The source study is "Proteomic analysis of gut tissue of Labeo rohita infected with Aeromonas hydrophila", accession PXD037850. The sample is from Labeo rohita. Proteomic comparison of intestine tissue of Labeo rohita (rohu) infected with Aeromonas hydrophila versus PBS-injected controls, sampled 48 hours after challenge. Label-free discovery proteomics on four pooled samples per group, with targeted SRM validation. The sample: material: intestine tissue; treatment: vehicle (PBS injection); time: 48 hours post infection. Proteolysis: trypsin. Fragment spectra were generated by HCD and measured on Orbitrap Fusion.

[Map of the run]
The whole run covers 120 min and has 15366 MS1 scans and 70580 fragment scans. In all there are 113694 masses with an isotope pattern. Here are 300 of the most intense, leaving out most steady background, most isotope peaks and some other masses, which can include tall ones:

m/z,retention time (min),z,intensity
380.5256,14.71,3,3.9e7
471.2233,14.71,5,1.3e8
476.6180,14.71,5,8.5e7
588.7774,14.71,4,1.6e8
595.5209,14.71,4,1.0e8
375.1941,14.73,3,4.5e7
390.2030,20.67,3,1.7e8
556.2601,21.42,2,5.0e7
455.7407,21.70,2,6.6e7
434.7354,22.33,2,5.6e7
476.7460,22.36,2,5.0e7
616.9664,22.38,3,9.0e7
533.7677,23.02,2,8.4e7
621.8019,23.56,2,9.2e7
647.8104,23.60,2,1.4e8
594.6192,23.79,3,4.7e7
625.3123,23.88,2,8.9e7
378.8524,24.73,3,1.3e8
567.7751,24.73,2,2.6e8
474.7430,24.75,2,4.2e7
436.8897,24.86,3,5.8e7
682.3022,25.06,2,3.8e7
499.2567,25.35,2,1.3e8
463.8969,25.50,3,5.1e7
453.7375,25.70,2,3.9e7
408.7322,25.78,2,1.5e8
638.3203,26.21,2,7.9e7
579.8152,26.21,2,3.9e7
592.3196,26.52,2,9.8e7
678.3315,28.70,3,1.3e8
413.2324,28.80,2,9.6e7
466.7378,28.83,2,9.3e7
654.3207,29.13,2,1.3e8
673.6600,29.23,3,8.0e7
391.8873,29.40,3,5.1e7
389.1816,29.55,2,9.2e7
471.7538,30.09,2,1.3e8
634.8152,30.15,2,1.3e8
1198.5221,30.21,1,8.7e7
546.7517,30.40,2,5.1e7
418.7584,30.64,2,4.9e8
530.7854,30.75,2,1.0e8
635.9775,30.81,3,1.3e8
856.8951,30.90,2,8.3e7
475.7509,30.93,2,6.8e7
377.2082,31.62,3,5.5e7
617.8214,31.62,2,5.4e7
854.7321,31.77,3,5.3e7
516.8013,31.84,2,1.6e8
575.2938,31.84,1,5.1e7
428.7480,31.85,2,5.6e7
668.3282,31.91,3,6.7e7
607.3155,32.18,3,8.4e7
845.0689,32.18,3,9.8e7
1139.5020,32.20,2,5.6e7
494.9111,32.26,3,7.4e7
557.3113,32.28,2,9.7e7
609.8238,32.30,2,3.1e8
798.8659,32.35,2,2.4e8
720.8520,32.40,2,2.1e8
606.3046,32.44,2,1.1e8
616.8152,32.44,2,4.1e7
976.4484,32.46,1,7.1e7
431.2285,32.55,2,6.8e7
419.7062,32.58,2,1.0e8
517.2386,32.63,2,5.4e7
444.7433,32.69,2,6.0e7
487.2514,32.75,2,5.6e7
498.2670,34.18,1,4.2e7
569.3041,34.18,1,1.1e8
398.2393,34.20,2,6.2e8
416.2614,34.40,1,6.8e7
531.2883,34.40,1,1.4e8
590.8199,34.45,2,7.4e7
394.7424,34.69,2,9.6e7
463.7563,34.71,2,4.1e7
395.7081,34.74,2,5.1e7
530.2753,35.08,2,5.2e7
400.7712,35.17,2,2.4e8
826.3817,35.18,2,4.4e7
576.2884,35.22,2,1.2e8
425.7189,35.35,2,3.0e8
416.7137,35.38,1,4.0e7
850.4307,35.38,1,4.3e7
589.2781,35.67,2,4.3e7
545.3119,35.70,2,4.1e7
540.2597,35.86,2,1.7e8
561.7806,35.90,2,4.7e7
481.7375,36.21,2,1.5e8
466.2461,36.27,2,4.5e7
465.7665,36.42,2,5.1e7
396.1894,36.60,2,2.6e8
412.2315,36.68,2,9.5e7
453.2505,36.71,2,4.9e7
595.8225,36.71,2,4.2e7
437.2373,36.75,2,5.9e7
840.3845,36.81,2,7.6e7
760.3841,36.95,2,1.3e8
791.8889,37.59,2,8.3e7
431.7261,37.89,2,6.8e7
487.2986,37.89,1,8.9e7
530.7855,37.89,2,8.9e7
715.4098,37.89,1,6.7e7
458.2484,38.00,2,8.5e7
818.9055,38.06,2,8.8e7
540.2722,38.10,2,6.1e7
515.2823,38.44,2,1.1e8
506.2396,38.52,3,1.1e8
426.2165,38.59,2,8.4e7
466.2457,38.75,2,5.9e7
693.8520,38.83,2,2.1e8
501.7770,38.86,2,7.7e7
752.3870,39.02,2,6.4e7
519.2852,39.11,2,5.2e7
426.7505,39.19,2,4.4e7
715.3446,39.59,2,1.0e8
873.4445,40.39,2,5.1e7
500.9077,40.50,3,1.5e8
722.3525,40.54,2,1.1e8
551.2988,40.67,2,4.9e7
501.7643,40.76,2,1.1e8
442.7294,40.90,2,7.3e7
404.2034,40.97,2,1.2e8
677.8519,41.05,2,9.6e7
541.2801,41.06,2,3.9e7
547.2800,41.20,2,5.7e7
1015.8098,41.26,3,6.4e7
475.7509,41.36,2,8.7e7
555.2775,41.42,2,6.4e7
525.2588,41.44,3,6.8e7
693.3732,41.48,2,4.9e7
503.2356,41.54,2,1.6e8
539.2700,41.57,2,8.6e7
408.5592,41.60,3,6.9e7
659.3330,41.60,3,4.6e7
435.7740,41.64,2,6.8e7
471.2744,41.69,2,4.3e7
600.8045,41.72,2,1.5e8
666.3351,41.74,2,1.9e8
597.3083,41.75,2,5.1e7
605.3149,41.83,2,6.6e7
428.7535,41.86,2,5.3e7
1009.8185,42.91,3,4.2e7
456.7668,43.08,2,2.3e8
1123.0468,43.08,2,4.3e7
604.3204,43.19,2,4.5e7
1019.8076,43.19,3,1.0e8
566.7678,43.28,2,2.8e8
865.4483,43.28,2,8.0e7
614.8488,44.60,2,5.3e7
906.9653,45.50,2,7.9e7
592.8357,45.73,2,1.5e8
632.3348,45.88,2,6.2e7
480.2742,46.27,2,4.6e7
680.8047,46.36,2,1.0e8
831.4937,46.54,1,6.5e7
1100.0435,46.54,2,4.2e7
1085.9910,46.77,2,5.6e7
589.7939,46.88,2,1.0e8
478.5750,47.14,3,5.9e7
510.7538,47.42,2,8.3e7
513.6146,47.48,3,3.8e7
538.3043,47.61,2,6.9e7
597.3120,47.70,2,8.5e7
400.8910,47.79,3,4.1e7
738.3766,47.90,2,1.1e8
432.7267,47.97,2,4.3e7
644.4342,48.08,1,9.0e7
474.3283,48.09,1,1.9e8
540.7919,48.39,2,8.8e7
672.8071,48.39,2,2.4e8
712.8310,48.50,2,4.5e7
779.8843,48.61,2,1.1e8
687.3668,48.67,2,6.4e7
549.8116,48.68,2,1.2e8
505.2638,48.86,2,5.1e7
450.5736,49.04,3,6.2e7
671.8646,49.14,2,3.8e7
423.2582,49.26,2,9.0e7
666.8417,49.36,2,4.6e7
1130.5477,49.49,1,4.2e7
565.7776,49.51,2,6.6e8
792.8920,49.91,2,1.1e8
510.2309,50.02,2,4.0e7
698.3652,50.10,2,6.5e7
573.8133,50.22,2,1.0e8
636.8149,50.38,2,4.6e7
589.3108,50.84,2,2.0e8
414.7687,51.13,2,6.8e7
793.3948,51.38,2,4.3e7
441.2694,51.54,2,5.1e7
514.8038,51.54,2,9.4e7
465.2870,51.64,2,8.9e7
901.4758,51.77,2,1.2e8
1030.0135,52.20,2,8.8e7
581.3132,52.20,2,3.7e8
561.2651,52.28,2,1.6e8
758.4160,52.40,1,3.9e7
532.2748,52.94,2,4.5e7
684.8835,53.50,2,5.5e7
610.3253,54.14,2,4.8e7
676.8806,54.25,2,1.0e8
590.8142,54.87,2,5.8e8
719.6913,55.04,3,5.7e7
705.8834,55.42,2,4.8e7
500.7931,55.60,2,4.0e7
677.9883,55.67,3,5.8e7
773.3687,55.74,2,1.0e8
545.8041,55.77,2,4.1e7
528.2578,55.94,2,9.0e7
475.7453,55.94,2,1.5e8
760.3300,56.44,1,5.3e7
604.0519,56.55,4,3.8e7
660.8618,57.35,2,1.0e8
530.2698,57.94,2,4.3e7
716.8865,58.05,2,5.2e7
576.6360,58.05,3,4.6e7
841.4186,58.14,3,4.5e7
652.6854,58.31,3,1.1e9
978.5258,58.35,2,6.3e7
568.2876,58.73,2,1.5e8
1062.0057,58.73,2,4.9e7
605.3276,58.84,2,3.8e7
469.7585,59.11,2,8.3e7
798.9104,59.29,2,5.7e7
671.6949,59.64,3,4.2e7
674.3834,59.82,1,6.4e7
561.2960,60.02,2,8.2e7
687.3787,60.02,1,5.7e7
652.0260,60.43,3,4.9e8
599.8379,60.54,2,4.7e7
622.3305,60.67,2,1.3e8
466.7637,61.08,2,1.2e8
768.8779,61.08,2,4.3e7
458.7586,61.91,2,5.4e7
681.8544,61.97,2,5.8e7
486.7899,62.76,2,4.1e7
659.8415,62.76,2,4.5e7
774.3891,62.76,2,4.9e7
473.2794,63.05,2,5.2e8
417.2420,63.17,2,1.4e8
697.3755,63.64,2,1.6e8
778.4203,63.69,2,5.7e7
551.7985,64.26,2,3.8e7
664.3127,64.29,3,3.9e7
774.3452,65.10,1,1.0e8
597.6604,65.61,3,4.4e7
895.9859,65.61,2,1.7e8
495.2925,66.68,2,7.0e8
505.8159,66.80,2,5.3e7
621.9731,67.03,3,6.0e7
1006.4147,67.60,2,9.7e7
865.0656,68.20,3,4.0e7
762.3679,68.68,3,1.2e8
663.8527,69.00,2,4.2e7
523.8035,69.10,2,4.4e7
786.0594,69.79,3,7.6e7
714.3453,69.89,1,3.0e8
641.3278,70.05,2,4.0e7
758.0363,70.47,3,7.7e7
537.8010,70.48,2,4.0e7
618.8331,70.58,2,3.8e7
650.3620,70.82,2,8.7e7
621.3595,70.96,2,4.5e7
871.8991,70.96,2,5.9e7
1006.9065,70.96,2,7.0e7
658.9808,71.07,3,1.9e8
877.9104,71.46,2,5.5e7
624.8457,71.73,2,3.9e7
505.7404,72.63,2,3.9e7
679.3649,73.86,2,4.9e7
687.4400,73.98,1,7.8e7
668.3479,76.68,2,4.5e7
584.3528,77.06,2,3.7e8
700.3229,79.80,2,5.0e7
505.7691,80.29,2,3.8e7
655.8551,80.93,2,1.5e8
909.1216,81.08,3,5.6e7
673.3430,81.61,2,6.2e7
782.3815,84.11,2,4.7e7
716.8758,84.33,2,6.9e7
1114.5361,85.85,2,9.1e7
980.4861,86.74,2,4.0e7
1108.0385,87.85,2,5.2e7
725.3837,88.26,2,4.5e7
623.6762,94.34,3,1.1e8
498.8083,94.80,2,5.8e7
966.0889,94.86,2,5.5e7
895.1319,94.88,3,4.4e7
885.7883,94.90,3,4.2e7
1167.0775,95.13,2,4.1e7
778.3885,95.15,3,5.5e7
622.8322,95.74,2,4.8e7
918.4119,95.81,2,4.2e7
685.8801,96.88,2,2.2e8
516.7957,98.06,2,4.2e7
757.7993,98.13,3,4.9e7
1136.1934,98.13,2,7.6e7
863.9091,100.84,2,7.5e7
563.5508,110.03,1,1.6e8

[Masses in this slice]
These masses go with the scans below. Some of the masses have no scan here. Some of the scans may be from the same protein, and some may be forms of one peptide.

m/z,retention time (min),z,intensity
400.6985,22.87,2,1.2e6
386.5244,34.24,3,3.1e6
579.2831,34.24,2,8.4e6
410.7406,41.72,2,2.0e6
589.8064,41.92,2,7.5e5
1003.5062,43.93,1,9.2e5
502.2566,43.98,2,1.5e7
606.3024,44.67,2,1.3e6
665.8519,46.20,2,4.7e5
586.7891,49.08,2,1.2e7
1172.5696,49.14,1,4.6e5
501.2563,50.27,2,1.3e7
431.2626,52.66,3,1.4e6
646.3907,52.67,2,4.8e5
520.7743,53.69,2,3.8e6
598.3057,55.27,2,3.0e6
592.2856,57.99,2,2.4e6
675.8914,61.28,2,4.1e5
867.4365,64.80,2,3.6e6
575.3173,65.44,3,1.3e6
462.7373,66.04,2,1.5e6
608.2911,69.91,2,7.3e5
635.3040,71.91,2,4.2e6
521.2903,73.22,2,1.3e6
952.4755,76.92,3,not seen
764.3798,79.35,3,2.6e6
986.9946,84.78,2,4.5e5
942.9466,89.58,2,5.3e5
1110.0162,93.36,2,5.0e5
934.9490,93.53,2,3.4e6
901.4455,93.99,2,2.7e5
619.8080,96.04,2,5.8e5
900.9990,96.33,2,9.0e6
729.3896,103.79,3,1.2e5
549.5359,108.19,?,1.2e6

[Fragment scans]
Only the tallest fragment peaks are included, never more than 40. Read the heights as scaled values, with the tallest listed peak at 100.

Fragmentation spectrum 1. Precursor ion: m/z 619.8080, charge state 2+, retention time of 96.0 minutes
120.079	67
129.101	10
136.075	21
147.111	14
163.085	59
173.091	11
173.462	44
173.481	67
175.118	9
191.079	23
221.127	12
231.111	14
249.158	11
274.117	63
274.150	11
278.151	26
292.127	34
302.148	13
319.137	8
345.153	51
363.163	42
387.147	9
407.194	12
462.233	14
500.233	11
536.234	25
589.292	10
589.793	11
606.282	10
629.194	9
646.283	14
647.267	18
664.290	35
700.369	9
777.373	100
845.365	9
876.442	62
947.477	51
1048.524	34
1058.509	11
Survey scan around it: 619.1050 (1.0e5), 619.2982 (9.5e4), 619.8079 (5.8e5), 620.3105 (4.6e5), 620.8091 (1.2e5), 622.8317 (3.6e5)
Candidates, best first:
1. [Carbamyl]-FTAVIQEEMK: fairly confident
From: Sulfotransferase 2B1 (H4Q32_017242, A0ABQ8LXE8)
Assigned peaks: y6 777.37 | F immonium 120.08 | b2-H2O 274.12 | y7 876.44 | a1 163.09 | b3-H2O 345.15 | y8 947.48 | b3 363.16 | y5 664.29 | b2 292.13 | y9 1048.52 | y2 278.15 | y4 536.23 | b1 191.08 | y5-NH3 647.27 | y1 147.11 | b4 462.23 | y5-H2O 646.28 | y3 407.19 | int IQEE 500.23 | int TA 173.09 | y1-H2O 129.10 | int QEE 387.15

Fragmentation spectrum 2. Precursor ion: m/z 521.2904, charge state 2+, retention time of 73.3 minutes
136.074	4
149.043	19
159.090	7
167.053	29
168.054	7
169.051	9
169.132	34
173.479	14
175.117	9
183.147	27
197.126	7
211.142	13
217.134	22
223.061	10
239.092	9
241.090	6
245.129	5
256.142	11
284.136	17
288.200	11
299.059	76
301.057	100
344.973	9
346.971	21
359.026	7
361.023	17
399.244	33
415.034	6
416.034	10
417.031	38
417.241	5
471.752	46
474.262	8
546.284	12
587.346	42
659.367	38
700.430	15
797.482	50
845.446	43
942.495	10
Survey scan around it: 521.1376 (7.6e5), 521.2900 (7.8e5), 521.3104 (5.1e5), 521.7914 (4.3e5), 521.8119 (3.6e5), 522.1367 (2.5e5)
Candidates, best first:
1. VPWLEEIR: confident
From: Sulfotransferase 2B1 (H4Q32_017242, A0ABQ8LXE8)
Assigned peaks: y7++ 471.75 | y6 845.45 | y5 659.37 | a2 169.13 | y4 546.28 | y2 288.20 | y7 942.50 | y1 175.12 | b2 197.13 | W immonium 159.09 | y3 417.24
Likely interfering peptide: LMPILEAVR (2+), giving b2 245.13 | y4 474.26 | y5 587.35 | y6 700.43 | y7 797.48

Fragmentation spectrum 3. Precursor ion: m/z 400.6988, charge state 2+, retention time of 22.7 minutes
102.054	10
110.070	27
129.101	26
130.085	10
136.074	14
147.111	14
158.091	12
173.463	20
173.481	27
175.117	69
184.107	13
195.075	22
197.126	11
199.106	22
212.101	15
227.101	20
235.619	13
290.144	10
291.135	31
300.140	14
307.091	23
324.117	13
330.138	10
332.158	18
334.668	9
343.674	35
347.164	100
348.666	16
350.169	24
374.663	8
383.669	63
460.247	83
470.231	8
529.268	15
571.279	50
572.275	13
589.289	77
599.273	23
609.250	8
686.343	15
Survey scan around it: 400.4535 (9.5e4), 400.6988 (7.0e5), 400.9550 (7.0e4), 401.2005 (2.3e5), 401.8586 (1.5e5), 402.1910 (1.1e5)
Candidates, best first:
1. NPELGDR: confident
From: Sulfotransferase 2B1 (H4Q32_017242, A0ABQ8LXE8)
Assigned peaks: y3 347.16 | y4 460.25 | y5 589.29 | y1 175.12 | y5-H2O 571.28 | y6++ 343.67 | int PE-CO 199.11 | b2-NH3 195.08 | int PE 227.10 | b2 212.10 | y6 686.34 | a2 184.11 | b3-NH3 324.12 | y1-NH3 158.09 | E immonium 102.05 | y3-NH3 330.14 | y2 290.14 | y6-H2O++ 334.67 | b6-NH3 609.25

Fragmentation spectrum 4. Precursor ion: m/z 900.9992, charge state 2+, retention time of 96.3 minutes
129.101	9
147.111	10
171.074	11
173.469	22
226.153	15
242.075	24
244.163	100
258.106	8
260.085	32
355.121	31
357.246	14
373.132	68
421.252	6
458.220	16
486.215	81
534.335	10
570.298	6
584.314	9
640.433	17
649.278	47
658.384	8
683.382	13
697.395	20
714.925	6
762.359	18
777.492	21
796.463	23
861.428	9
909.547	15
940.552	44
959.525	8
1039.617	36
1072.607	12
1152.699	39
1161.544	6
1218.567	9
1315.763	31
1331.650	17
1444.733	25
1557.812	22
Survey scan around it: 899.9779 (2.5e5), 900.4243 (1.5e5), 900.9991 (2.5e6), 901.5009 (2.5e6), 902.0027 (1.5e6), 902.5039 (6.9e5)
Candidates, best first:
1. [Acetyl]-AGSDLYLVYHGLLLPK: confident
From: Sulfotransferase 2B1 (H4Q32_017242, A0ABQ8LXE8)
Assigned peaks: y2 244.16 | b5 486.22 | b4 373.13 | b6 649.28 | y8 940.55 | y10 1152.70 | y9 1039.62 | int GSD 260.09 | b4-H2O 355.12 | y11 1315.76 | b13 1444.73 | int GSD-H2O 242.08 | b14 1557.81 | y7 777.49 | b7 762.36 | y6 640.43 | b12 1331.65 | a5 458.22 | y2-H2O 226.15 | y3 357.25 | b2 171.07 | y1 147.11 | y1-H2O 129.10 | b11 1218.57 | b8 861.43 | b3 258.11 | y11++ 658.38 | y12++ 714.93 | int HGLL 421.25 | b10 1161.54

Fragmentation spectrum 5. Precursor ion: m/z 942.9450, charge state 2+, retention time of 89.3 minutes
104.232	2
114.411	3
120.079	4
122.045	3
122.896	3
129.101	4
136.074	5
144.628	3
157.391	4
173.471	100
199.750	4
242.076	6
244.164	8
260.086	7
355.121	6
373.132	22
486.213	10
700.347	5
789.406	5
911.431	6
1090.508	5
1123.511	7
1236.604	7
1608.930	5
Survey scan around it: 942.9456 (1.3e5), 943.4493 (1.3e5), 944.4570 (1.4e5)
Candidates, best first:
1. [Acetyl]-AGSDLYLDYHGFM[Oxidation]LPK: fairly confident
From: a variant or close relative of Sulfotransferase 2B1 (H4Q32_017242, A0ABQ8LXE8)
Assigned peaks: b4 373.13 | b5 486.21 | y2 244.16 | int GSD 260.09 | y10 1236.60 | y9 1123.51 | b4-H2O 355.12 | int GSD-H2O 242.08 | Y immonium 136.07 | y11++ 700.35 | F immonium 120.08 | y1-H2O 129.10

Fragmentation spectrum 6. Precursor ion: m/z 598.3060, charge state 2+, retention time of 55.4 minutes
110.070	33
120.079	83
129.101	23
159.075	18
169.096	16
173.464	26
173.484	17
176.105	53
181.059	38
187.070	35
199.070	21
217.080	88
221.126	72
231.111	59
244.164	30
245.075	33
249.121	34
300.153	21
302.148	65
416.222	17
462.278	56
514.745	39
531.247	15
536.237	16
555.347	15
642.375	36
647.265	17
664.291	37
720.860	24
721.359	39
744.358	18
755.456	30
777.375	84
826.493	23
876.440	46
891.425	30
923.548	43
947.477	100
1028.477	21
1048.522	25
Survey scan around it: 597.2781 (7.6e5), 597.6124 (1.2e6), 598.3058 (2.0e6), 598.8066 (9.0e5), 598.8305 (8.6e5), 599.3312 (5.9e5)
Against scan 1, this peptide measures about 43.00 Da lighter. The peaks in common include scan 1's y4, y5, y6, y7, y8 and y9. Moved by the same mass: that scan's b2 to 249.12.
Candidates, best first:
1. FTAVIQEEMK: confident
From: Sulfotransferase 2B1 (H4Q32_017242, A0ABQ8LXE8)
Assigned peaks: y8 947.48 | y6 777.38 | F immonium 120.08 | a2 221.13 | b3-H2O 302.15 | b2-H2O 231.11 | y7 876.44 | y5 664.29 | b2 249.12 | y9 1048.52 | y1-H2O 129.10 | y5-NH3 647.27 | y4 536.24
Likely interfering peptide: DASPAISPLTPK (2+), giving b2 187.07 | y2 244.16 | y5 555.35 | y6 642.38 | y7 755.46 | y8 826.49 | y9 923.55

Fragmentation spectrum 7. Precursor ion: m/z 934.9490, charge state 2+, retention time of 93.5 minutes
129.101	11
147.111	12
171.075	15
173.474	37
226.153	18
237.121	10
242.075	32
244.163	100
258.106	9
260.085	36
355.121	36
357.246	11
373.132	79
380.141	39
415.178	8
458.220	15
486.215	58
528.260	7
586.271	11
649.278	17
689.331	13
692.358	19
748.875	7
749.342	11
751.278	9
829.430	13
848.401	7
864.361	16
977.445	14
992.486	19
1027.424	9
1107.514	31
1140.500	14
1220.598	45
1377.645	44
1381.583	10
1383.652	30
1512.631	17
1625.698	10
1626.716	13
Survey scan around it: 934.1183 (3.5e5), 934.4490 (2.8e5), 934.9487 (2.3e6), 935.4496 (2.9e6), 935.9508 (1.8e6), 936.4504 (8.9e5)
Relative to scan 5, the neutral mass is about 15.99 Da lighter. Recurring here: scan 5's b4, b5 and y2. Moved by the same mass: scan 5's y9 to 1107.51, y10 to 1220.60.
Candidates, best first:
1. [Acetyl]-AGSDLYLDYHGFMLPK: confident
From: a variant or close relative of Sulfotransferase 2B1 (H4Q32_017242, A0ABQ8LXE8)
Assigned peaks: y2 244.16 | b4 373.13 | b5 486.22 | y10 1220.60 | int GSD 260.09 | b4-H2O 355.12 | int GSD-H2O 242.08 | y9 1107.51 | y11 1383.65 | y8 992.49 | y2-H2O 226.15 | b13 1512.63 | b6 649.28 | a5 458.22 | b2 171.08 | y7 829.43 | y1 147.11 | y1-H2O 129.10 | y3 357.25 | b14 1625.70 | b12 1381.58 | b3 258.11 | y12++ 748.88

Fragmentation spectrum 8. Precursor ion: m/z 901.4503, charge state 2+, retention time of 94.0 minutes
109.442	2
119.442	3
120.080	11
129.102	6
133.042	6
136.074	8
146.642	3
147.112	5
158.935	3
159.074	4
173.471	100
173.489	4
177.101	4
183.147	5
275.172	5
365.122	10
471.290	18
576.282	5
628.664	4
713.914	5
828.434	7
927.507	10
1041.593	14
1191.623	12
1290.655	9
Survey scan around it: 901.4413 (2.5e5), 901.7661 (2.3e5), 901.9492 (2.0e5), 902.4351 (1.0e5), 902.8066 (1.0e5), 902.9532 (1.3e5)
Candidates, best first:
1. GFC[Carbamidomethyl]FVTYVLEDPVQK: fairly confident
From: Heterogeneous nuclear ribonucleo D-like protein (ROHU_010406, A0A498LUJ4)
Assigned peaks: y4 471.29 | y10 1191.62 | F immonium 120.08 | b3 365.12 | y8 927.51 | Y immonium 136.07 | y7 828.43 | C(cam) immonium 133.04 | y1-H2O 129.10 | y2 275.17 | y1 147.11 | a2 177.10

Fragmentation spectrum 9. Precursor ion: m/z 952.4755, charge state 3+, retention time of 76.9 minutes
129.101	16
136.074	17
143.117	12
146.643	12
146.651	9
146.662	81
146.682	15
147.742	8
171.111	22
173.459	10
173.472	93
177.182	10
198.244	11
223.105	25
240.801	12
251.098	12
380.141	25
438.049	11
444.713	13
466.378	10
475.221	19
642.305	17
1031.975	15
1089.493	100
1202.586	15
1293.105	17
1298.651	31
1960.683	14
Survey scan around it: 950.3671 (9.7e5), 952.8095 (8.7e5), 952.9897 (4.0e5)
Candidates, best first: no confident match

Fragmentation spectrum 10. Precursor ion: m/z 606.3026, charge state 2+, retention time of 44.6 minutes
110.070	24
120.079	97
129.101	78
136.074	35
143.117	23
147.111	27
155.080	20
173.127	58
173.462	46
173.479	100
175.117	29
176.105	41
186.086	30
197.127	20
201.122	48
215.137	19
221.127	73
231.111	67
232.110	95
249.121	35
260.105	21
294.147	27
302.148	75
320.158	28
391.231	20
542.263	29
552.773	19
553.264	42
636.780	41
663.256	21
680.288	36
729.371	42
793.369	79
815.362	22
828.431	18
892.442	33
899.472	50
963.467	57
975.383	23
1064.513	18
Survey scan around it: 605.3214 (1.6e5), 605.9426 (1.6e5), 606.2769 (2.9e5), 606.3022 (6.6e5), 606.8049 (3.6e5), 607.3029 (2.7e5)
Relative to scan 6, the neutral mass is about 15.99 Da heavier. Recurring here: scan 6's b2. Moved by the same mass: scan 6's y5 to 680.29, y6 to 793.37, y7 to 892.44, y8 to 963.47, y9 to 1064.51.
Candidates, best first:
1. FTAVIQEEM[Oxidation]K: confident
From: Sulfotransferase 2B1 (H4Q32_017242, A0ABQ8LXE8)
Assigned peaks: F immonium 120.08 | y6 793.37 | y1-H2O 129.10 | b3-H2O 302.15 | a2 221.13 | b2-H2O 231.11 | y8 963.47 | y8-CH4SO 899.47 | y6-CH4SO 729.37 | y5 680.29 | b2 249.12 | y7 892.44 | b3 320.16 | y1 147.11 | y2 294.15 | y5-NH3 663.26 | y9 1064.51

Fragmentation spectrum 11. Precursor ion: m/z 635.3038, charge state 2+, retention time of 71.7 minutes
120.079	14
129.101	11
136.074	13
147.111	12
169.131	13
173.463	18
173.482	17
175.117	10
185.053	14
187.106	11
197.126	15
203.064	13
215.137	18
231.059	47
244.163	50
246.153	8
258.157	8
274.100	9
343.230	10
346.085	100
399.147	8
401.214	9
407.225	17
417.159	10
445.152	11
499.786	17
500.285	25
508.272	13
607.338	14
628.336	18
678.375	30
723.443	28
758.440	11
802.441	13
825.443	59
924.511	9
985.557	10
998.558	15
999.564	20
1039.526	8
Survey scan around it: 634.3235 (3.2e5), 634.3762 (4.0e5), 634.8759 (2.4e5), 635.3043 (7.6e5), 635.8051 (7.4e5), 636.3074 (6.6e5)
Candidates, best first:
1. DDDVFAVTYPK: confident
From: Sulfotransferase 2B1 (H4Q32_017242, A0ABQ8LXE8)
Assigned peaks: b3 346.09 | y7 825.44 | y2 244.16 | b2 231.06 | y6 678.38 | y3 407.23 | F immonium 120.08 | y5 607.34 | y4 508.27 | a2 203.06 | Y immonium 136.07 | y1 147.11 | y1-H2O 129.10 | b4 445.15 | a4 417.16 | y8 924.51 | y9 1039.53

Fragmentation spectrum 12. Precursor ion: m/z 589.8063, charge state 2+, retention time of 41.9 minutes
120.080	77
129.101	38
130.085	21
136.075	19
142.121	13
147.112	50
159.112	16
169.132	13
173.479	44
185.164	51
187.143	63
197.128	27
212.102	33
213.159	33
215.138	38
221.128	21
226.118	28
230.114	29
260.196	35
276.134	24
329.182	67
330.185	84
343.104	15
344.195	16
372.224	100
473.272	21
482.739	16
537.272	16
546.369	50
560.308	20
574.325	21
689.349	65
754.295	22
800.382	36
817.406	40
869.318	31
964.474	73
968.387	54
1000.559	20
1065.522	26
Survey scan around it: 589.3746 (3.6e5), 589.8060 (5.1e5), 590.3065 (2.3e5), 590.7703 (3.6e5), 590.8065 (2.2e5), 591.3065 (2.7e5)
Candidates, best first:
1. LTFQDTTPQK: confident
From: Tapasin-related protein (H4Q32_017935, A0ABQ8LY15)
Assigned peaks: y3 372.22 | F immonium 120.08 | y8 964.47 | y6 689.35 | a2 187.14 | y1 147.11 | y7 817.41 | y1-H2O 129.10 | b2 215.14 | y7-NH3 800.38 | int PQ 226.12 | b2-H2O 197.13 | y9 1065.52 | int FQ 276.13 | y4 473.27 | y5 574.33 | y1-NH3 130.09 | y8++ 482.74 | b3-H2O 344.20

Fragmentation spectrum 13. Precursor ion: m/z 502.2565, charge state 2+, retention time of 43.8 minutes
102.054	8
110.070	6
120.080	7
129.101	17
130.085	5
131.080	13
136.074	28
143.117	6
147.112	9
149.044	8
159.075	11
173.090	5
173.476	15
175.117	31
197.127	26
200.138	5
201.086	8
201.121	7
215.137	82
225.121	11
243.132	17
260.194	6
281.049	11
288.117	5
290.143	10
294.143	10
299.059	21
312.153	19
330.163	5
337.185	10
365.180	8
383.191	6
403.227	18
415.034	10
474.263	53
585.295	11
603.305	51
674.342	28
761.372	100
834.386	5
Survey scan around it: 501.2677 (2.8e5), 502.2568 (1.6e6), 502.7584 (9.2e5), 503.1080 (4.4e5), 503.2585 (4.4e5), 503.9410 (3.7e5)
Candidates, best first:
1. ELSAEALDR: confident
From: Sulfotransferase 2B1 (H4Q32_017242, A0ABQ8LXE8)
Assigned peaks: y7 761.37 | a2 215.14 | y4 474.26 | y5 603.31 | y1 175.12 | y6 674.34 | b3-H2O 312.15 | y3 403.23 | b2 243.13 | int SA-CO 131.08 | int SA 159.08 | b2-H2O 225.12 | y5-H2O 585.30 | y2 290.14 | a1 102.05 | int AE 201.09 | int LS 201.12 | b4-H2O 383.19 | int SAE 288.12 | int AE-CO 173.09 | b3 330.16

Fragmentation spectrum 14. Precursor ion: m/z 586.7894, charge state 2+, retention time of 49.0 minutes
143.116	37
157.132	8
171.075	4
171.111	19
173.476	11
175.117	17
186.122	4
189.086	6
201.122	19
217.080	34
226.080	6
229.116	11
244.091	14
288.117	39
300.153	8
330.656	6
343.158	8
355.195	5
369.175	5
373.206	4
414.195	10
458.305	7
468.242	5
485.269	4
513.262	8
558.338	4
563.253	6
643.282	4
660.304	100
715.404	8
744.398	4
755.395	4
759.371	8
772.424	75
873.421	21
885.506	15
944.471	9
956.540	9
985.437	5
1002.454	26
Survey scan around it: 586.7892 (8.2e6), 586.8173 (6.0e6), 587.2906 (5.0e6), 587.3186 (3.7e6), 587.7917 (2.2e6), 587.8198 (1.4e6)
Candidates, best first:
1. AVENVPSWDR: confident
From: Sulfotransferase 2B1 (H4Q32_017242, A0ABQ8LXE8)
Assigned peaks: y5 660.30 | a2 143.12 | y8 1002.45 | y7 873.42 | b2 171.11 | int VE-CO 201.12 | y1 175.12 | int EN 244.09 | int VE 229.12 | b4 414.20 | b5 513.26 | int VEN 343.16 | y6 759.37 | b3 300.15 | int EN-H2O 226.08 | y5++ 330.66 | y4 563.25 | y8-NH3 985.44 | y5-NH3 643.28 | a5 485.27
Likely interfering peptide: TDAIGQEALVR (2+), giving b2 217.08 | b3 288.12 | y4 458.31 | y6 715.40 | y7 772.42 | y8 885.51 | y9 956.54

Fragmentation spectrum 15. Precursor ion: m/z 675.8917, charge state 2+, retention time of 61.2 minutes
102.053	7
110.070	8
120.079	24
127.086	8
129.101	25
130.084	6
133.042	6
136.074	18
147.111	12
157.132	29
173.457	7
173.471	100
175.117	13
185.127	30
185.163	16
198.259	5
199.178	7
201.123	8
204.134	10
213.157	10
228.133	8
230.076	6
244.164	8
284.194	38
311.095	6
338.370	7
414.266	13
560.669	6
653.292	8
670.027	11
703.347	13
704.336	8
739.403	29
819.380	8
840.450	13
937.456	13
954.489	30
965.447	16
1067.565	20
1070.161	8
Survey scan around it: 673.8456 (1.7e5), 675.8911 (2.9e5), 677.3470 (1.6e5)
Candidates, best first:
1. AIVINTPNNPLGK: confident
From: Kynurenine--oxoglutarate transaminase 1 (H4Q32_002886, A0ABQ8MP90)
Assigned peaks: b3 284.19 | y9 954.49 | b2 185.13 | y7 739.40 | a2 157.13 | y1-H2O 129.10 | y10 1067.57 | y9-NH3 937.46 | y4 414.27 | y8 840.45 | y1 147.11 | y2 204.13 | y1-NH3 130.08

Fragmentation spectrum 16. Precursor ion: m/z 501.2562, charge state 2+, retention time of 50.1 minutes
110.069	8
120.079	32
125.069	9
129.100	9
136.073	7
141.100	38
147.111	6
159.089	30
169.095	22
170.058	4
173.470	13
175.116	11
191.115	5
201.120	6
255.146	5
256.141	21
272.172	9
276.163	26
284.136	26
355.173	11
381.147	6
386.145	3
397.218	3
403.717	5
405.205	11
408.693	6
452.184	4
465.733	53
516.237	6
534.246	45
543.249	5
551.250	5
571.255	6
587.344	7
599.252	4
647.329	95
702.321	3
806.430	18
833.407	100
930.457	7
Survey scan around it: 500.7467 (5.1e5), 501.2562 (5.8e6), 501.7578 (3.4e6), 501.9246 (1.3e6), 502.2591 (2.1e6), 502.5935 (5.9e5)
Candidates, best first:
1. APWLEETR: confident
From: Sulfotransferase 2B1 (H4Q32_017242, A0ABQ8LXE8)
Assigned peaks: y6 833.41 | y5 647.33 | y7++ 465.73 | y4 534.25 | a2 141.10 | W immonium 159.09 | y2 276.16 | int PW 284.14 | b2 169.10 | int PW-CO 256.14 | y3 405.21 | y1 175.12 | b3 355.17 | y7 930.46 | y6-NH3++ 408.69 | y4-H2O 516.24 | int PWL 397.22

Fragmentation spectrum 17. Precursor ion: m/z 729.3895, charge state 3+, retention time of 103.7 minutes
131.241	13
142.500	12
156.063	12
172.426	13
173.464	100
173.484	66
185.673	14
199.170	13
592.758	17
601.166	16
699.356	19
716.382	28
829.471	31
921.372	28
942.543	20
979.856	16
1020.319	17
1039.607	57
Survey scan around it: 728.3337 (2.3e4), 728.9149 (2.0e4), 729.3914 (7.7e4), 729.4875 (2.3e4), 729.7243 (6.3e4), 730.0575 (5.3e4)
Candidates, best first:
1. SGTTWMQEILPLLLNGGDLK: fairly confident
From: Sulfotransferase 2B1 (H4Q32_017242, A0ABQ8LXE8)
Assigned peaks: y10 1039.61 | y8 829.47 | y7 716.38 | b8 921.37 | y9 942.54 | y7-NH3 699.36

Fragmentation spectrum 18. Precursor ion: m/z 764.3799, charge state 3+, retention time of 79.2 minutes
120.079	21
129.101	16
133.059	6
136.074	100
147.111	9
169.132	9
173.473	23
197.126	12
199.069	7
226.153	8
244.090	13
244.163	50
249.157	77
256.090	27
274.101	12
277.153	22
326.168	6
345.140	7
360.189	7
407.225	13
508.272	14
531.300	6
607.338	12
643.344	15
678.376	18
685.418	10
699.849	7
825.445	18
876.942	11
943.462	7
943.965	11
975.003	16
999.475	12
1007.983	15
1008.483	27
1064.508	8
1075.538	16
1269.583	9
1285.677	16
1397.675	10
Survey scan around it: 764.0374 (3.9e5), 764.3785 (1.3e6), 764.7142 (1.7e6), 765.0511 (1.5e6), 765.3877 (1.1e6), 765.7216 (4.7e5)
Against scan 11, the neutral mass is about 1021.52 Da heavier. Shared peaks include that scan's y1, y2, y3, y4, y5, y6 and y7.
Candidates, best first:
1. YLENFQVKDDDVFAVTYPK: confident
From: Sulfotransferase 2B1 (H4Q32_017242, A0ABQ8LXE8)
Assigned peaks: Y immonium 136.07 | a2 249.16 | y2 244.16 | y17++ isotope 1008.48 | b2 277.15 | F immonium 120.08 | y6 678.38 | y7 825.45 | y1-H2O 129.10 | y17++ 1007.98 | y4 508.27 | y3 407.23 | int EN 244.09 | y5 607.34 | y17-NH3++ 999.48 | y16++ isotope 943.97 | y12 1397.68 | y11 1269.58 | y1 147.11 | y2-H2O 226.15 | y16++ 943.46

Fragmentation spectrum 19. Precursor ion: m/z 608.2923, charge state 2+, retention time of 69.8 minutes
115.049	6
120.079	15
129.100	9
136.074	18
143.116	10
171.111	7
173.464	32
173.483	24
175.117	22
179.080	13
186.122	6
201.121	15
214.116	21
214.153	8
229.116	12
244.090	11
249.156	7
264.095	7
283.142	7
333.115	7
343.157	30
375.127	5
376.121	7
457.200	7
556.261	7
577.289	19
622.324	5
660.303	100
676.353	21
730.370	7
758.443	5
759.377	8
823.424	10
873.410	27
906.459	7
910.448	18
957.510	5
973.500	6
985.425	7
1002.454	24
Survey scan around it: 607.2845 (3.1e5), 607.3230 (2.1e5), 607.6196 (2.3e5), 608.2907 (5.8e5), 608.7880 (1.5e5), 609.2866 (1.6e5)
Compared with scan 14, the neutral mass is about 43.01 Da heavier. Recurring here: that scan's y1, y5, y6, y7 and y8. Shifted by that mass: that scan's b2 to 214.12, b3 to 343.16, b4 to 457.20, b5 to 556.26.
Candidates, best first:
1. [Carbamyl]-AVENVPSWDR: fairly confident
From: Sulfotransferase 2B1 (H4Q32_017242, A0ABQ8LXE8)
Assigned peaks: y5 660.30 | b3 343.16 | y7 873.41 | y8 1002.45 | y1 175.12 | b2 214.12 | int VE-CO 201.12 | int VE 229.12 | int EN 244.09 | y6 759.38 | b4 457.20 | b5 556.26 | y8-NH3 985.43 | b1 115.05 | a2 186.12

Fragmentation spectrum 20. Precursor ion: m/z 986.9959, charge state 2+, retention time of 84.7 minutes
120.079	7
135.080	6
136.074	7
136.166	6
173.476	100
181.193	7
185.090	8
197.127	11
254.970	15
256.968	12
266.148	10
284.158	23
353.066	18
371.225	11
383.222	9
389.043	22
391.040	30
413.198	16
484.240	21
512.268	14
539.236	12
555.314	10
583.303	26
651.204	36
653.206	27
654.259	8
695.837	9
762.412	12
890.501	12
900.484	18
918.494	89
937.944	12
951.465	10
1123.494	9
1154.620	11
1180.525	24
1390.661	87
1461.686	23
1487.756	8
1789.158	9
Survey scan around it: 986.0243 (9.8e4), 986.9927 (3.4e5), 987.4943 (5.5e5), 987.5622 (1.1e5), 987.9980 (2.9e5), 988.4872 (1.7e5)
Candidates, best first:
1. VPSVEAPIGGDALLDC[Carbamidomethyl]GFR: confident
From: Tapasin-related protein (H4Q32_017935, A0ABQ8LY15)
Assigned peaks: y13 1390.66 | b6 583.30 | y11 1180.53 | y14 1461.69 | b3 284.16 | int PSVEA 484.24 | int PSVE 413.20 | b5 512.27 | y4 539.24 | b2 197.13 | y8 951.47 | b3-H2O 266.15 | b4 383.22 | y13++ 695.84 | y5 654.26 | F immonium 120.08

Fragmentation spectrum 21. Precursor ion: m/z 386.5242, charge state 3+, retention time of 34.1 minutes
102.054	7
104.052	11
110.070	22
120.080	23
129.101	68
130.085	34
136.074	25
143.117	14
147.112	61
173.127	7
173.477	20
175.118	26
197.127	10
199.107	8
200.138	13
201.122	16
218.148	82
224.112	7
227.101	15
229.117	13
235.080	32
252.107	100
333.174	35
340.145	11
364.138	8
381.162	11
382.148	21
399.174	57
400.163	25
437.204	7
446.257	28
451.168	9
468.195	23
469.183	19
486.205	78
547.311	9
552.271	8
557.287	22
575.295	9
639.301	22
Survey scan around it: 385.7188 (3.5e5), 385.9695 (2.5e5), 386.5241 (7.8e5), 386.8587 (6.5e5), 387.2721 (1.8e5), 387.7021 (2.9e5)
Candidates, best first:
1. NHFSPELDAK: confident
From: Sulfotransferase 2B1 (H4Q32_017242, A0ABQ8LXE8)
Assigned peaks: b2 252.11 | y2 218.15 | b4 486.21 | y1-H2O 129.10 | y1 147.11 | b3 399.17 | y3 333.17 | y1-NH3 130.09 | b2-NH3 235.08 | y4 446.26 | F immonium 120.08 | b4-H2O 468.20 | y5-H2O 557.29 | H immonium 110.07 | b3-NH3 382.15 | b4-NH3 469.18 | y2-NH3 201.12 | int PE 227.10 | int LD 229.12 | y2-H2O 200.14 | b3-H2O 381.16 | y5 575.30 | int PE-CO 199.11 | E immonium 102.05 | a2 224.11

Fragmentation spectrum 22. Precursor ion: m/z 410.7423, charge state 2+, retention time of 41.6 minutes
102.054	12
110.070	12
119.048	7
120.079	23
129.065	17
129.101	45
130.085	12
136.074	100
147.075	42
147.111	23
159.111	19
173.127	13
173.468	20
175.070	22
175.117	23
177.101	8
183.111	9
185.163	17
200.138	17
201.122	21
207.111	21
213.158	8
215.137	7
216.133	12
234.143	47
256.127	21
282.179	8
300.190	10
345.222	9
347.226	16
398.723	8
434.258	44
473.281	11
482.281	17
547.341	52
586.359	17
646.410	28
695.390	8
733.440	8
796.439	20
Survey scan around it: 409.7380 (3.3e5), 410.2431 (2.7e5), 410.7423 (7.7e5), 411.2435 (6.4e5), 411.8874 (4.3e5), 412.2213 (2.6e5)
Candidates, best first:
1. SSVLSLSK: confident
From: ribonuclease H (H4Q32_029140, A0ABQ8L616)
Assigned peaks: y5 547.34 | y2 234.14 | y1-H2O 129.10 | y4 434.26 | a2 147.08 | y6 646.41 | y1 147.11 | b2 175.07 | b3-H2O 256.13 | y3 347.23 | y2-H2O 216.13 | y1-NH3 130.09 | int SVL 300.19 | y7 733.44 | int SVL-H2O 282.18
Likely interfering peptide: YGVITNVHVAR (3+), giving y1 175.12 | y3 345.22 | y4 482.28 | y6 695.39 | y7 796.44

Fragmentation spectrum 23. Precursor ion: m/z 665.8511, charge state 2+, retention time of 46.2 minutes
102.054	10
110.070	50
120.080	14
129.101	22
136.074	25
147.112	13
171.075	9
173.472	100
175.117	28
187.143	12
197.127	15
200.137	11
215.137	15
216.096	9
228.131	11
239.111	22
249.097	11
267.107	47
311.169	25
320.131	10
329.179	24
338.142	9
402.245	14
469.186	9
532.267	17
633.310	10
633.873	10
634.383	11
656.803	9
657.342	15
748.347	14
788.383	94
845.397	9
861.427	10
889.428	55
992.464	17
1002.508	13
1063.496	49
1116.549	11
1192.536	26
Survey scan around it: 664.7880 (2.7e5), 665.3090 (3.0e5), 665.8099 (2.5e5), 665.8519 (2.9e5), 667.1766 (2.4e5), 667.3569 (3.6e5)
Candidates, best first:
1. ITNITPSSDGGLR: confident
From: UPF0687 C20orf27-like protein (ROHU_001793, A0A498P2E7)
Assigned peaks: y8 788.38 | y9 889.43 | y1 175.12 | b3-H2O 311.17 | b3 329.18 | b2 215.14 | b2-H2O 197.13 | y4 402.25 | y10 1002.51 | a2 187.14 | y11 1116.55 | int GGL 228.13
Likely interfering peptide: HEAMITDLEDR (2+), giving b2 267.11 | b3 338.14 | y4 532.27 | y7 861.43 | y8 992.46 | y9 1063.50 | y10 1192.54

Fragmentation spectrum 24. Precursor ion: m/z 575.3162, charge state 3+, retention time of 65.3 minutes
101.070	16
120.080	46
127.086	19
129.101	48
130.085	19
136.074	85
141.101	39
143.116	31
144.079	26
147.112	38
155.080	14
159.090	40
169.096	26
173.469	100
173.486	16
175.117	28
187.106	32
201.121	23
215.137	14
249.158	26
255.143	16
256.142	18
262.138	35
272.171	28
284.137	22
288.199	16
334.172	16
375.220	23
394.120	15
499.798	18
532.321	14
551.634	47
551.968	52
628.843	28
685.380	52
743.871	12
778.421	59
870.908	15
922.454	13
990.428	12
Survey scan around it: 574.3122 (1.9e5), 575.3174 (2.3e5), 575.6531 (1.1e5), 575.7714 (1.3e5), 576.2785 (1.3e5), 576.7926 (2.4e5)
Candidates, best first:
1. APWLEETRAPVVLDK: confident
From: Sulfotransferase 2B1 (H4Q32_017242, A0ABQ8LXE8)
Assigned peaks: y13++ 778.42 | y14+++ isotope 551.97 | y12++ 685.38 | y1-H2O 129.10 | y14+++ 551.63 | W immonium 159.09 | a2 141.10 | y1 147.11 | y2 262.14 | y11++ 628.84 | b2 169.10 | y3 375.22 | y1-NH3 130.09 | y9++ 499.80

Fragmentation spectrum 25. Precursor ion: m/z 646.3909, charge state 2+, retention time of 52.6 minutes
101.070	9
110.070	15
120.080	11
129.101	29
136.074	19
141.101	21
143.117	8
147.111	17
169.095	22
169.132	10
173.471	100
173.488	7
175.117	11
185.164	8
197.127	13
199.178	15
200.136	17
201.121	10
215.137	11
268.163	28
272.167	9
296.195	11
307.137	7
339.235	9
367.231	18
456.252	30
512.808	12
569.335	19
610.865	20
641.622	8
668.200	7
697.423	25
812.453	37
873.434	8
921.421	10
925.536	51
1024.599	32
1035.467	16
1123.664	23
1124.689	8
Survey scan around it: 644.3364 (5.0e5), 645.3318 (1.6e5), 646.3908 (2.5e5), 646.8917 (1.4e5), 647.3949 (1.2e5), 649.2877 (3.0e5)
Candidates, best first:
1. APVVLDKLPSPR: confident
From: Sulfotransferase 2B1 (H4Q32_017242, A0ABQ8LXE8)
Assigned peaks: y8 925.54 | y7 812.45 | y9 1024.60 | y4 456.25 | b3 268.16 | y6 697.42 | y10 1123.66 | b2 169.10 | a2 141.10 | y11++ 610.87 | y5 569.34 | b4 367.23 | int PV 197.13 | y9++ 512.81 | y1 175.12 | int PVV 296.20 | int PV-CO 169.13 | y2 272.17 | a4 339.24

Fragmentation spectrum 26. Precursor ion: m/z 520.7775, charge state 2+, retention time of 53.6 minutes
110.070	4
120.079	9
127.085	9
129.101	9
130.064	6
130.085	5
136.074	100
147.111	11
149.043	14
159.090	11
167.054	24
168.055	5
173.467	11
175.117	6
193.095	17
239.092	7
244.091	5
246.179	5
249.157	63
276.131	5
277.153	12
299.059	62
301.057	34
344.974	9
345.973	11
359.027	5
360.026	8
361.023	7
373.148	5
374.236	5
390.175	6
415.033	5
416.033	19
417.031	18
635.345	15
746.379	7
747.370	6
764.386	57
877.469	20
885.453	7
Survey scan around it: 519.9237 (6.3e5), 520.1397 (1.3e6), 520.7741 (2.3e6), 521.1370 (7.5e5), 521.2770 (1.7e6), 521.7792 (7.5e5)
Candidates, best first:
1. YLENFQVK: fairly confident
From: Sulfotransferase 2B1 (H4Q32_017242, A0ABQ8LXE8)
Assigned peaks: Y immonium 136.07 | a2 249.16 | y6 764.39 | y7 877.47 | y5 635.35 | b2 277.15 | y1 147.11 | F immonium 120.08 | y1-H2O 129.10 | y6-H2O 746.38 | int NFQ 390.18 | int EN 244.09 | y1-NH3 130.09 | y2 246.18 | y3 374.24 | int FQ 276.13

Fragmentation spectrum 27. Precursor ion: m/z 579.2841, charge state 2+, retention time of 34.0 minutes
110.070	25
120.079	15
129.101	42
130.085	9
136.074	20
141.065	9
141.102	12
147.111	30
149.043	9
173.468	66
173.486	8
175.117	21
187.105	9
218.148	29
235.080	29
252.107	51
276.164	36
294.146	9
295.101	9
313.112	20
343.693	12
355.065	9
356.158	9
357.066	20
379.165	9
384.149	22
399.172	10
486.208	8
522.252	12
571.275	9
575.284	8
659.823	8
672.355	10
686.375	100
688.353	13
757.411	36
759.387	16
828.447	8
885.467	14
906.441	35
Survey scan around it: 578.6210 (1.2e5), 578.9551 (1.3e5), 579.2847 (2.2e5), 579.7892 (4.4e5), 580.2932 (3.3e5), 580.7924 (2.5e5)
Same neutral mass as scan 21, in a different charge state and at about the same time. Recurring here: scan 21's b2, b3, b4, y1 and y2.
Candidates, best first:
1. NHFSPELDAK: confident
From: Sulfotransferase 2B1 (H4Q32_017242, A0ABQ8LXE8)
Assigned peaks: b2 252.11 | y1-H2O 129.10 | y8 906.44 | y1 147.11 | y2 218.15 | b2-NH3 235.08 | H immonium 110.07 | y7 759.39 | F immonium 120.08 | y9++ 522.25 | y6 672.36 | b3 399.17 | y1-NH3 130.09 | b4 486.21

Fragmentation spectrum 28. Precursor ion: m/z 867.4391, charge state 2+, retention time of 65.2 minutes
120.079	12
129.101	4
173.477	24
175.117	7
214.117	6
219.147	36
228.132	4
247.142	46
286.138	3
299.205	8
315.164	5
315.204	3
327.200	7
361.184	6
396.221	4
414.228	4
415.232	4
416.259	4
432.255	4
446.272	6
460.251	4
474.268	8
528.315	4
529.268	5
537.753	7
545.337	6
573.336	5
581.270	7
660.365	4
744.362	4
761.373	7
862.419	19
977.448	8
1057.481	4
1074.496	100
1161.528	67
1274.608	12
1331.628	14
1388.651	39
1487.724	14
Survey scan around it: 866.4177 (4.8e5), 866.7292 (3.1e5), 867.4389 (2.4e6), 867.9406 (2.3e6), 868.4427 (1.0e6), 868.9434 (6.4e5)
Candidates, best first:
1. VFVGGLSPDTSEEQIR: confident
From: Heterogeneous nuclear ribonucleo D-like protein (ROHU_010406, A0A498LUJ4)
Assigned peaks: y9 1074.50 | y10 1161.53 | b2 247.14 | y13 1388.65 | a2 219.15 | y7 862.42 | y14 1487.72 | y12 1331.63 | F immonium 120.08 | y11 1274.61 | y8 977.45 | y1 175.12 | y6 761.37 | y9++ 537.75 | y10++ 581.27 | int VGGL 327.20 | a6 545.34 | int VGG 214.12 | int FVGG 361.18 | b6 573.34 | int GGLS 315.16 | b5 460.25 | y3 416.26 | int GGL 228.13 | b7 660.37 | y9-NH3 1057.48 | a5 432.26 | y14++ 744.36

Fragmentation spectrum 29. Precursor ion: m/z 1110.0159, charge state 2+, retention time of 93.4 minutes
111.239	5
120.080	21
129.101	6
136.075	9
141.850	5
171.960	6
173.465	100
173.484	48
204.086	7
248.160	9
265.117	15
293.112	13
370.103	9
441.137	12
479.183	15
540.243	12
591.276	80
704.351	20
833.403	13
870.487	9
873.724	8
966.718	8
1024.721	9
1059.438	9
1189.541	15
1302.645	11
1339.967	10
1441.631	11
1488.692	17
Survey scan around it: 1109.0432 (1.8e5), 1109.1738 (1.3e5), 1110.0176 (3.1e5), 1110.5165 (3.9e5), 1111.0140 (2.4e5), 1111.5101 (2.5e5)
Candidates, best first:
1. EYFGAYGEIENIELPMDTK: fairly confident
From: Heterogeneous nuclear ribonucleo D-like protein (ROHU_010406, A0A498LUJ4)
Assigned peaks: y5 591.28 | F immonium 120.08 | y6 704.35 | y13 1488.69 | a2 265.12 | b4-H2O 479.18 | b2 293.11 | y7 833.40 | y11 1302.65 | y2 248.16 | Y immonium 136.08 | y1-H2O 129.10

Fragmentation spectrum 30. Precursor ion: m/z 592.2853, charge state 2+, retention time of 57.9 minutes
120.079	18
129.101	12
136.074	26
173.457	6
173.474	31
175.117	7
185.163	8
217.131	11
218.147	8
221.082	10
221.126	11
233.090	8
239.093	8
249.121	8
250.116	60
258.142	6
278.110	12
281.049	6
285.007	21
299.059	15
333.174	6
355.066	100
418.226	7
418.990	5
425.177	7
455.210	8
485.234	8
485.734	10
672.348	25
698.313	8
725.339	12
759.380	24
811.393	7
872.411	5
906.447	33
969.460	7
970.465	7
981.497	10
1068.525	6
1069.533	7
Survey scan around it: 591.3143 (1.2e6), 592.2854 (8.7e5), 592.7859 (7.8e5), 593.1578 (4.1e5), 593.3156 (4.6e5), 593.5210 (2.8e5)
Candidates, best first:
1. NYFSPELDAK: confident
From: Sulfotransferase 2B1 (H4Q32_017242, A0ABQ8LXE8)
Assigned peaks: a2 250.12 | y8 906.45 | Y immonium 136.07 | y6 672.35 | y7 759.38 | F immonium 120.08 | y1-H2O 129.10 | b2 278.11 | int PELD 455.21 | y2 218.15 | b3 425.18 | y3 333.17
Likely interfering peptide: LVPFSGYPSSK (2+), giving y4 418.23 | y7 725.34 | y8 872.41 | y9 969.46 | y10 1068.53

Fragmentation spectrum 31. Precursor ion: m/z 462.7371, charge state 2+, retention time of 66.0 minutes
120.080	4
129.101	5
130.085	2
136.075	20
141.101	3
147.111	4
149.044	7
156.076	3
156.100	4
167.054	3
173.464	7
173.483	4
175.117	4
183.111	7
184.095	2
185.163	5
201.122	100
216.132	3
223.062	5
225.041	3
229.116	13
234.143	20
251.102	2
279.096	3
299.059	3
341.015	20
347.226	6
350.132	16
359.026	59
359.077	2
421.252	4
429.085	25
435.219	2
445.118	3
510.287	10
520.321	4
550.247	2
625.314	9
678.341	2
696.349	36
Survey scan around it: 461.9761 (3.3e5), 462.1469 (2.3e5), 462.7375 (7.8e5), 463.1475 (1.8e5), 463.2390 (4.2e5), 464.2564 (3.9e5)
Candidates, best first:
1. DLADYLSK: confident
From: Heterogeneous nuclear ribonucleo D-like protein (ROHU_010406, A0A498LUJ4)
Assigned peaks: a2 201.12 | y6 696.35 | Y immonium 136.08 | y2 234.14 | int ADY 350.13 | b2 229.12 | y4 510.29 | y5 625.31 | y3 347.23 | y1-H2O 129.10 | y1 147.11 | y2-H2O 216.13 | int DY 279.10 | y6-H2O 678.34 | int DY-CO 251.10 | y1-NH3 130.09

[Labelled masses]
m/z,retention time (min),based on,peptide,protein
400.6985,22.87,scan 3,NPELGDR,Sulfotransferase 2B1 (A0ABQ8LXE8)
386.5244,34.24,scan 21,NHFSPELDAK,Sulfotransferase 2B1 (A0ABQ8LXE8)
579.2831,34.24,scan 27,NHFSPELDAK,Sulfotransferase 2B1 (A0ABQ8LXE8)
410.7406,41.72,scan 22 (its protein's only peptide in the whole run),SSVLSLSK,ribonuclease H (A0ABQ8L616) (rests on one peptide)
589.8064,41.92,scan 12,LTFQDTTPQK,Tapasin-related protein (A0ABQ8LY15)
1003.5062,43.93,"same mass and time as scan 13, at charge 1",ELSAEALDR,Sulfotransferase 2B1 (A0ABQ8LXE8)
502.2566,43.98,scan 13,ELSAEALDR,Sulfotransferase 2B1 (A0ABQ8LXE8)
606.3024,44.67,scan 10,FTAVIQEEM[Oxidation]K,Sulfotransferase 2B1 (A0ABQ8LXE8)
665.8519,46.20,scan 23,ITNITPSSDGGLR,UPF0687 C20orf27-like protein (A0A498P2E7)
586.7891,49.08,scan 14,AVENVPSWDR,Sulfotransferase 2B1 (A0ABQ8LXE8)
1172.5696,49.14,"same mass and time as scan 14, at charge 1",AVENVPSWDR,Sulfotransferase 2B1 (A0ABQ8LXE8)
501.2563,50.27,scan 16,APWLEETR,Sulfotransferase 2B1 (A0ABQ8LXE8)
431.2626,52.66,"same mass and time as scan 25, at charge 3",APVVLDKLPSPR,Sulfotransferase 2B1 (A0ABQ8LXE8)
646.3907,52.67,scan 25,APVVLDKLPSPR,Sulfotransferase 2B1 (A0ABQ8LXE8)
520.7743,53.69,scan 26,YLENFQVK,Sulfotransferase 2B1 (A0ABQ8LXE8)
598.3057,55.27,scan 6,FTAVIQEEMK,Sulfotransferase 2B1 (A0ABQ8LXE8)
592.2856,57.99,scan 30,NYFSPELDAK,Sulfotransferase 2B1 (A0ABQ8LXE8)
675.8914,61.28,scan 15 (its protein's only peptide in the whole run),AIVINTPNNPLGK,Kynurenine--oxoglutarate transaminase 1 (A0ABQ8MP90) (rests on one peptide)
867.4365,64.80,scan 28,VFVGGLSPDTSEEQIR,Heterogeneous nuclear ribonucleo D-like protein (A0A498LUJ4)
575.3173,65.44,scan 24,APWLEETRAPVVLDK,Sulfotransferase 2B1 (A0ABQ8LXE8)
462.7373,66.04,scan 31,DLADYLSK,Heterogeneous nuclear ribonucleo D-like protein (A0A498LUJ4)
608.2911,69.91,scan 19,[Carbamyl]-AVENVPSWDR,Sulfotransferase 2B1 (A0ABQ8LXE8)
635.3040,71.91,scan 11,DDDVFAVTYPK,Sulfotransferase 2B1 (A0ABQ8LXE8)
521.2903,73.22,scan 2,VPWLEEIR,Sulfotransferase 2B1 (A0ABQ8LXE8)
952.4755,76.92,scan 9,unassigned,-
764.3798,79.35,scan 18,YLENFQVKDDDVFAVTYPK,Sulfotransferase 2B1 (A0ABQ8LXE8)
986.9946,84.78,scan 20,VPSVEAPIGGDALLDC[Carbamidomethyl]GFR,Tapasin-related protein (A0ABQ8LY15)
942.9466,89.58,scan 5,[Acetyl]-AGSDLYLDYHGFM[Oxidation]LPK,a variant or close relative of Sulfotransferase 2B1 (A0ABQ8LXE8)
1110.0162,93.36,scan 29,EYFGAYGEIENIELPMDTK,Heterogeneous nuclear ribonucleo D-like protein (A0A498LUJ4)
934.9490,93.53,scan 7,[Acetyl]-AGSDLYLDYHGFMLPK,a variant or close relative of Sulfotransferase 2B1 (A0ABQ8LXE8)
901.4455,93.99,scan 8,GFC[Carbamidomethyl]FVTYVLEDPVQK,Heterogeneous nuclear ribonucleo D-like protein (A0A498LUJ4)
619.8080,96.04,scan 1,[Carbamyl]-FTAVIQEEMK,Sulfotransferase 2B1 (A0ABQ8LXE8)
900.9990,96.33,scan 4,[Acetyl]-AGSDLYLVYHGLLLPK,Sulfotransferase 2B1 (A0ABQ8LXE8)
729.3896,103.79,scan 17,SGTTWMQEILPLLLNGGDLK,Sulfotransferase 2B1 (A0ABQ8LXE8)
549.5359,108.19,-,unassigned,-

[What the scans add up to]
- Scans 1, 2, 3, 4, 5, 6, 7, 10, 11, 13, 14, 16, 17, 18, 19, 21, 24, 25, 26, 27 and 30: 16 peptides of Sulfotransferase 2B1 (H4Q32_017242, A0ABQ8LXE8) or of its close relatives.
- Scans 8, 28, 29 and 31: 4 peptides of Heterogeneous nuclear ribonucleo D-like protein (ROHU_010406, A0A498LUJ4). These scans cover residues 45-52, 117-151 and 157-171 of its 316 residues.
- Scans 12 and 20: 2 peptides of Tapasin-related protein (H4Q32_017935, A0ABQ8LY15). These scans cover residues 185-203 and 311-320 of its 415 residues.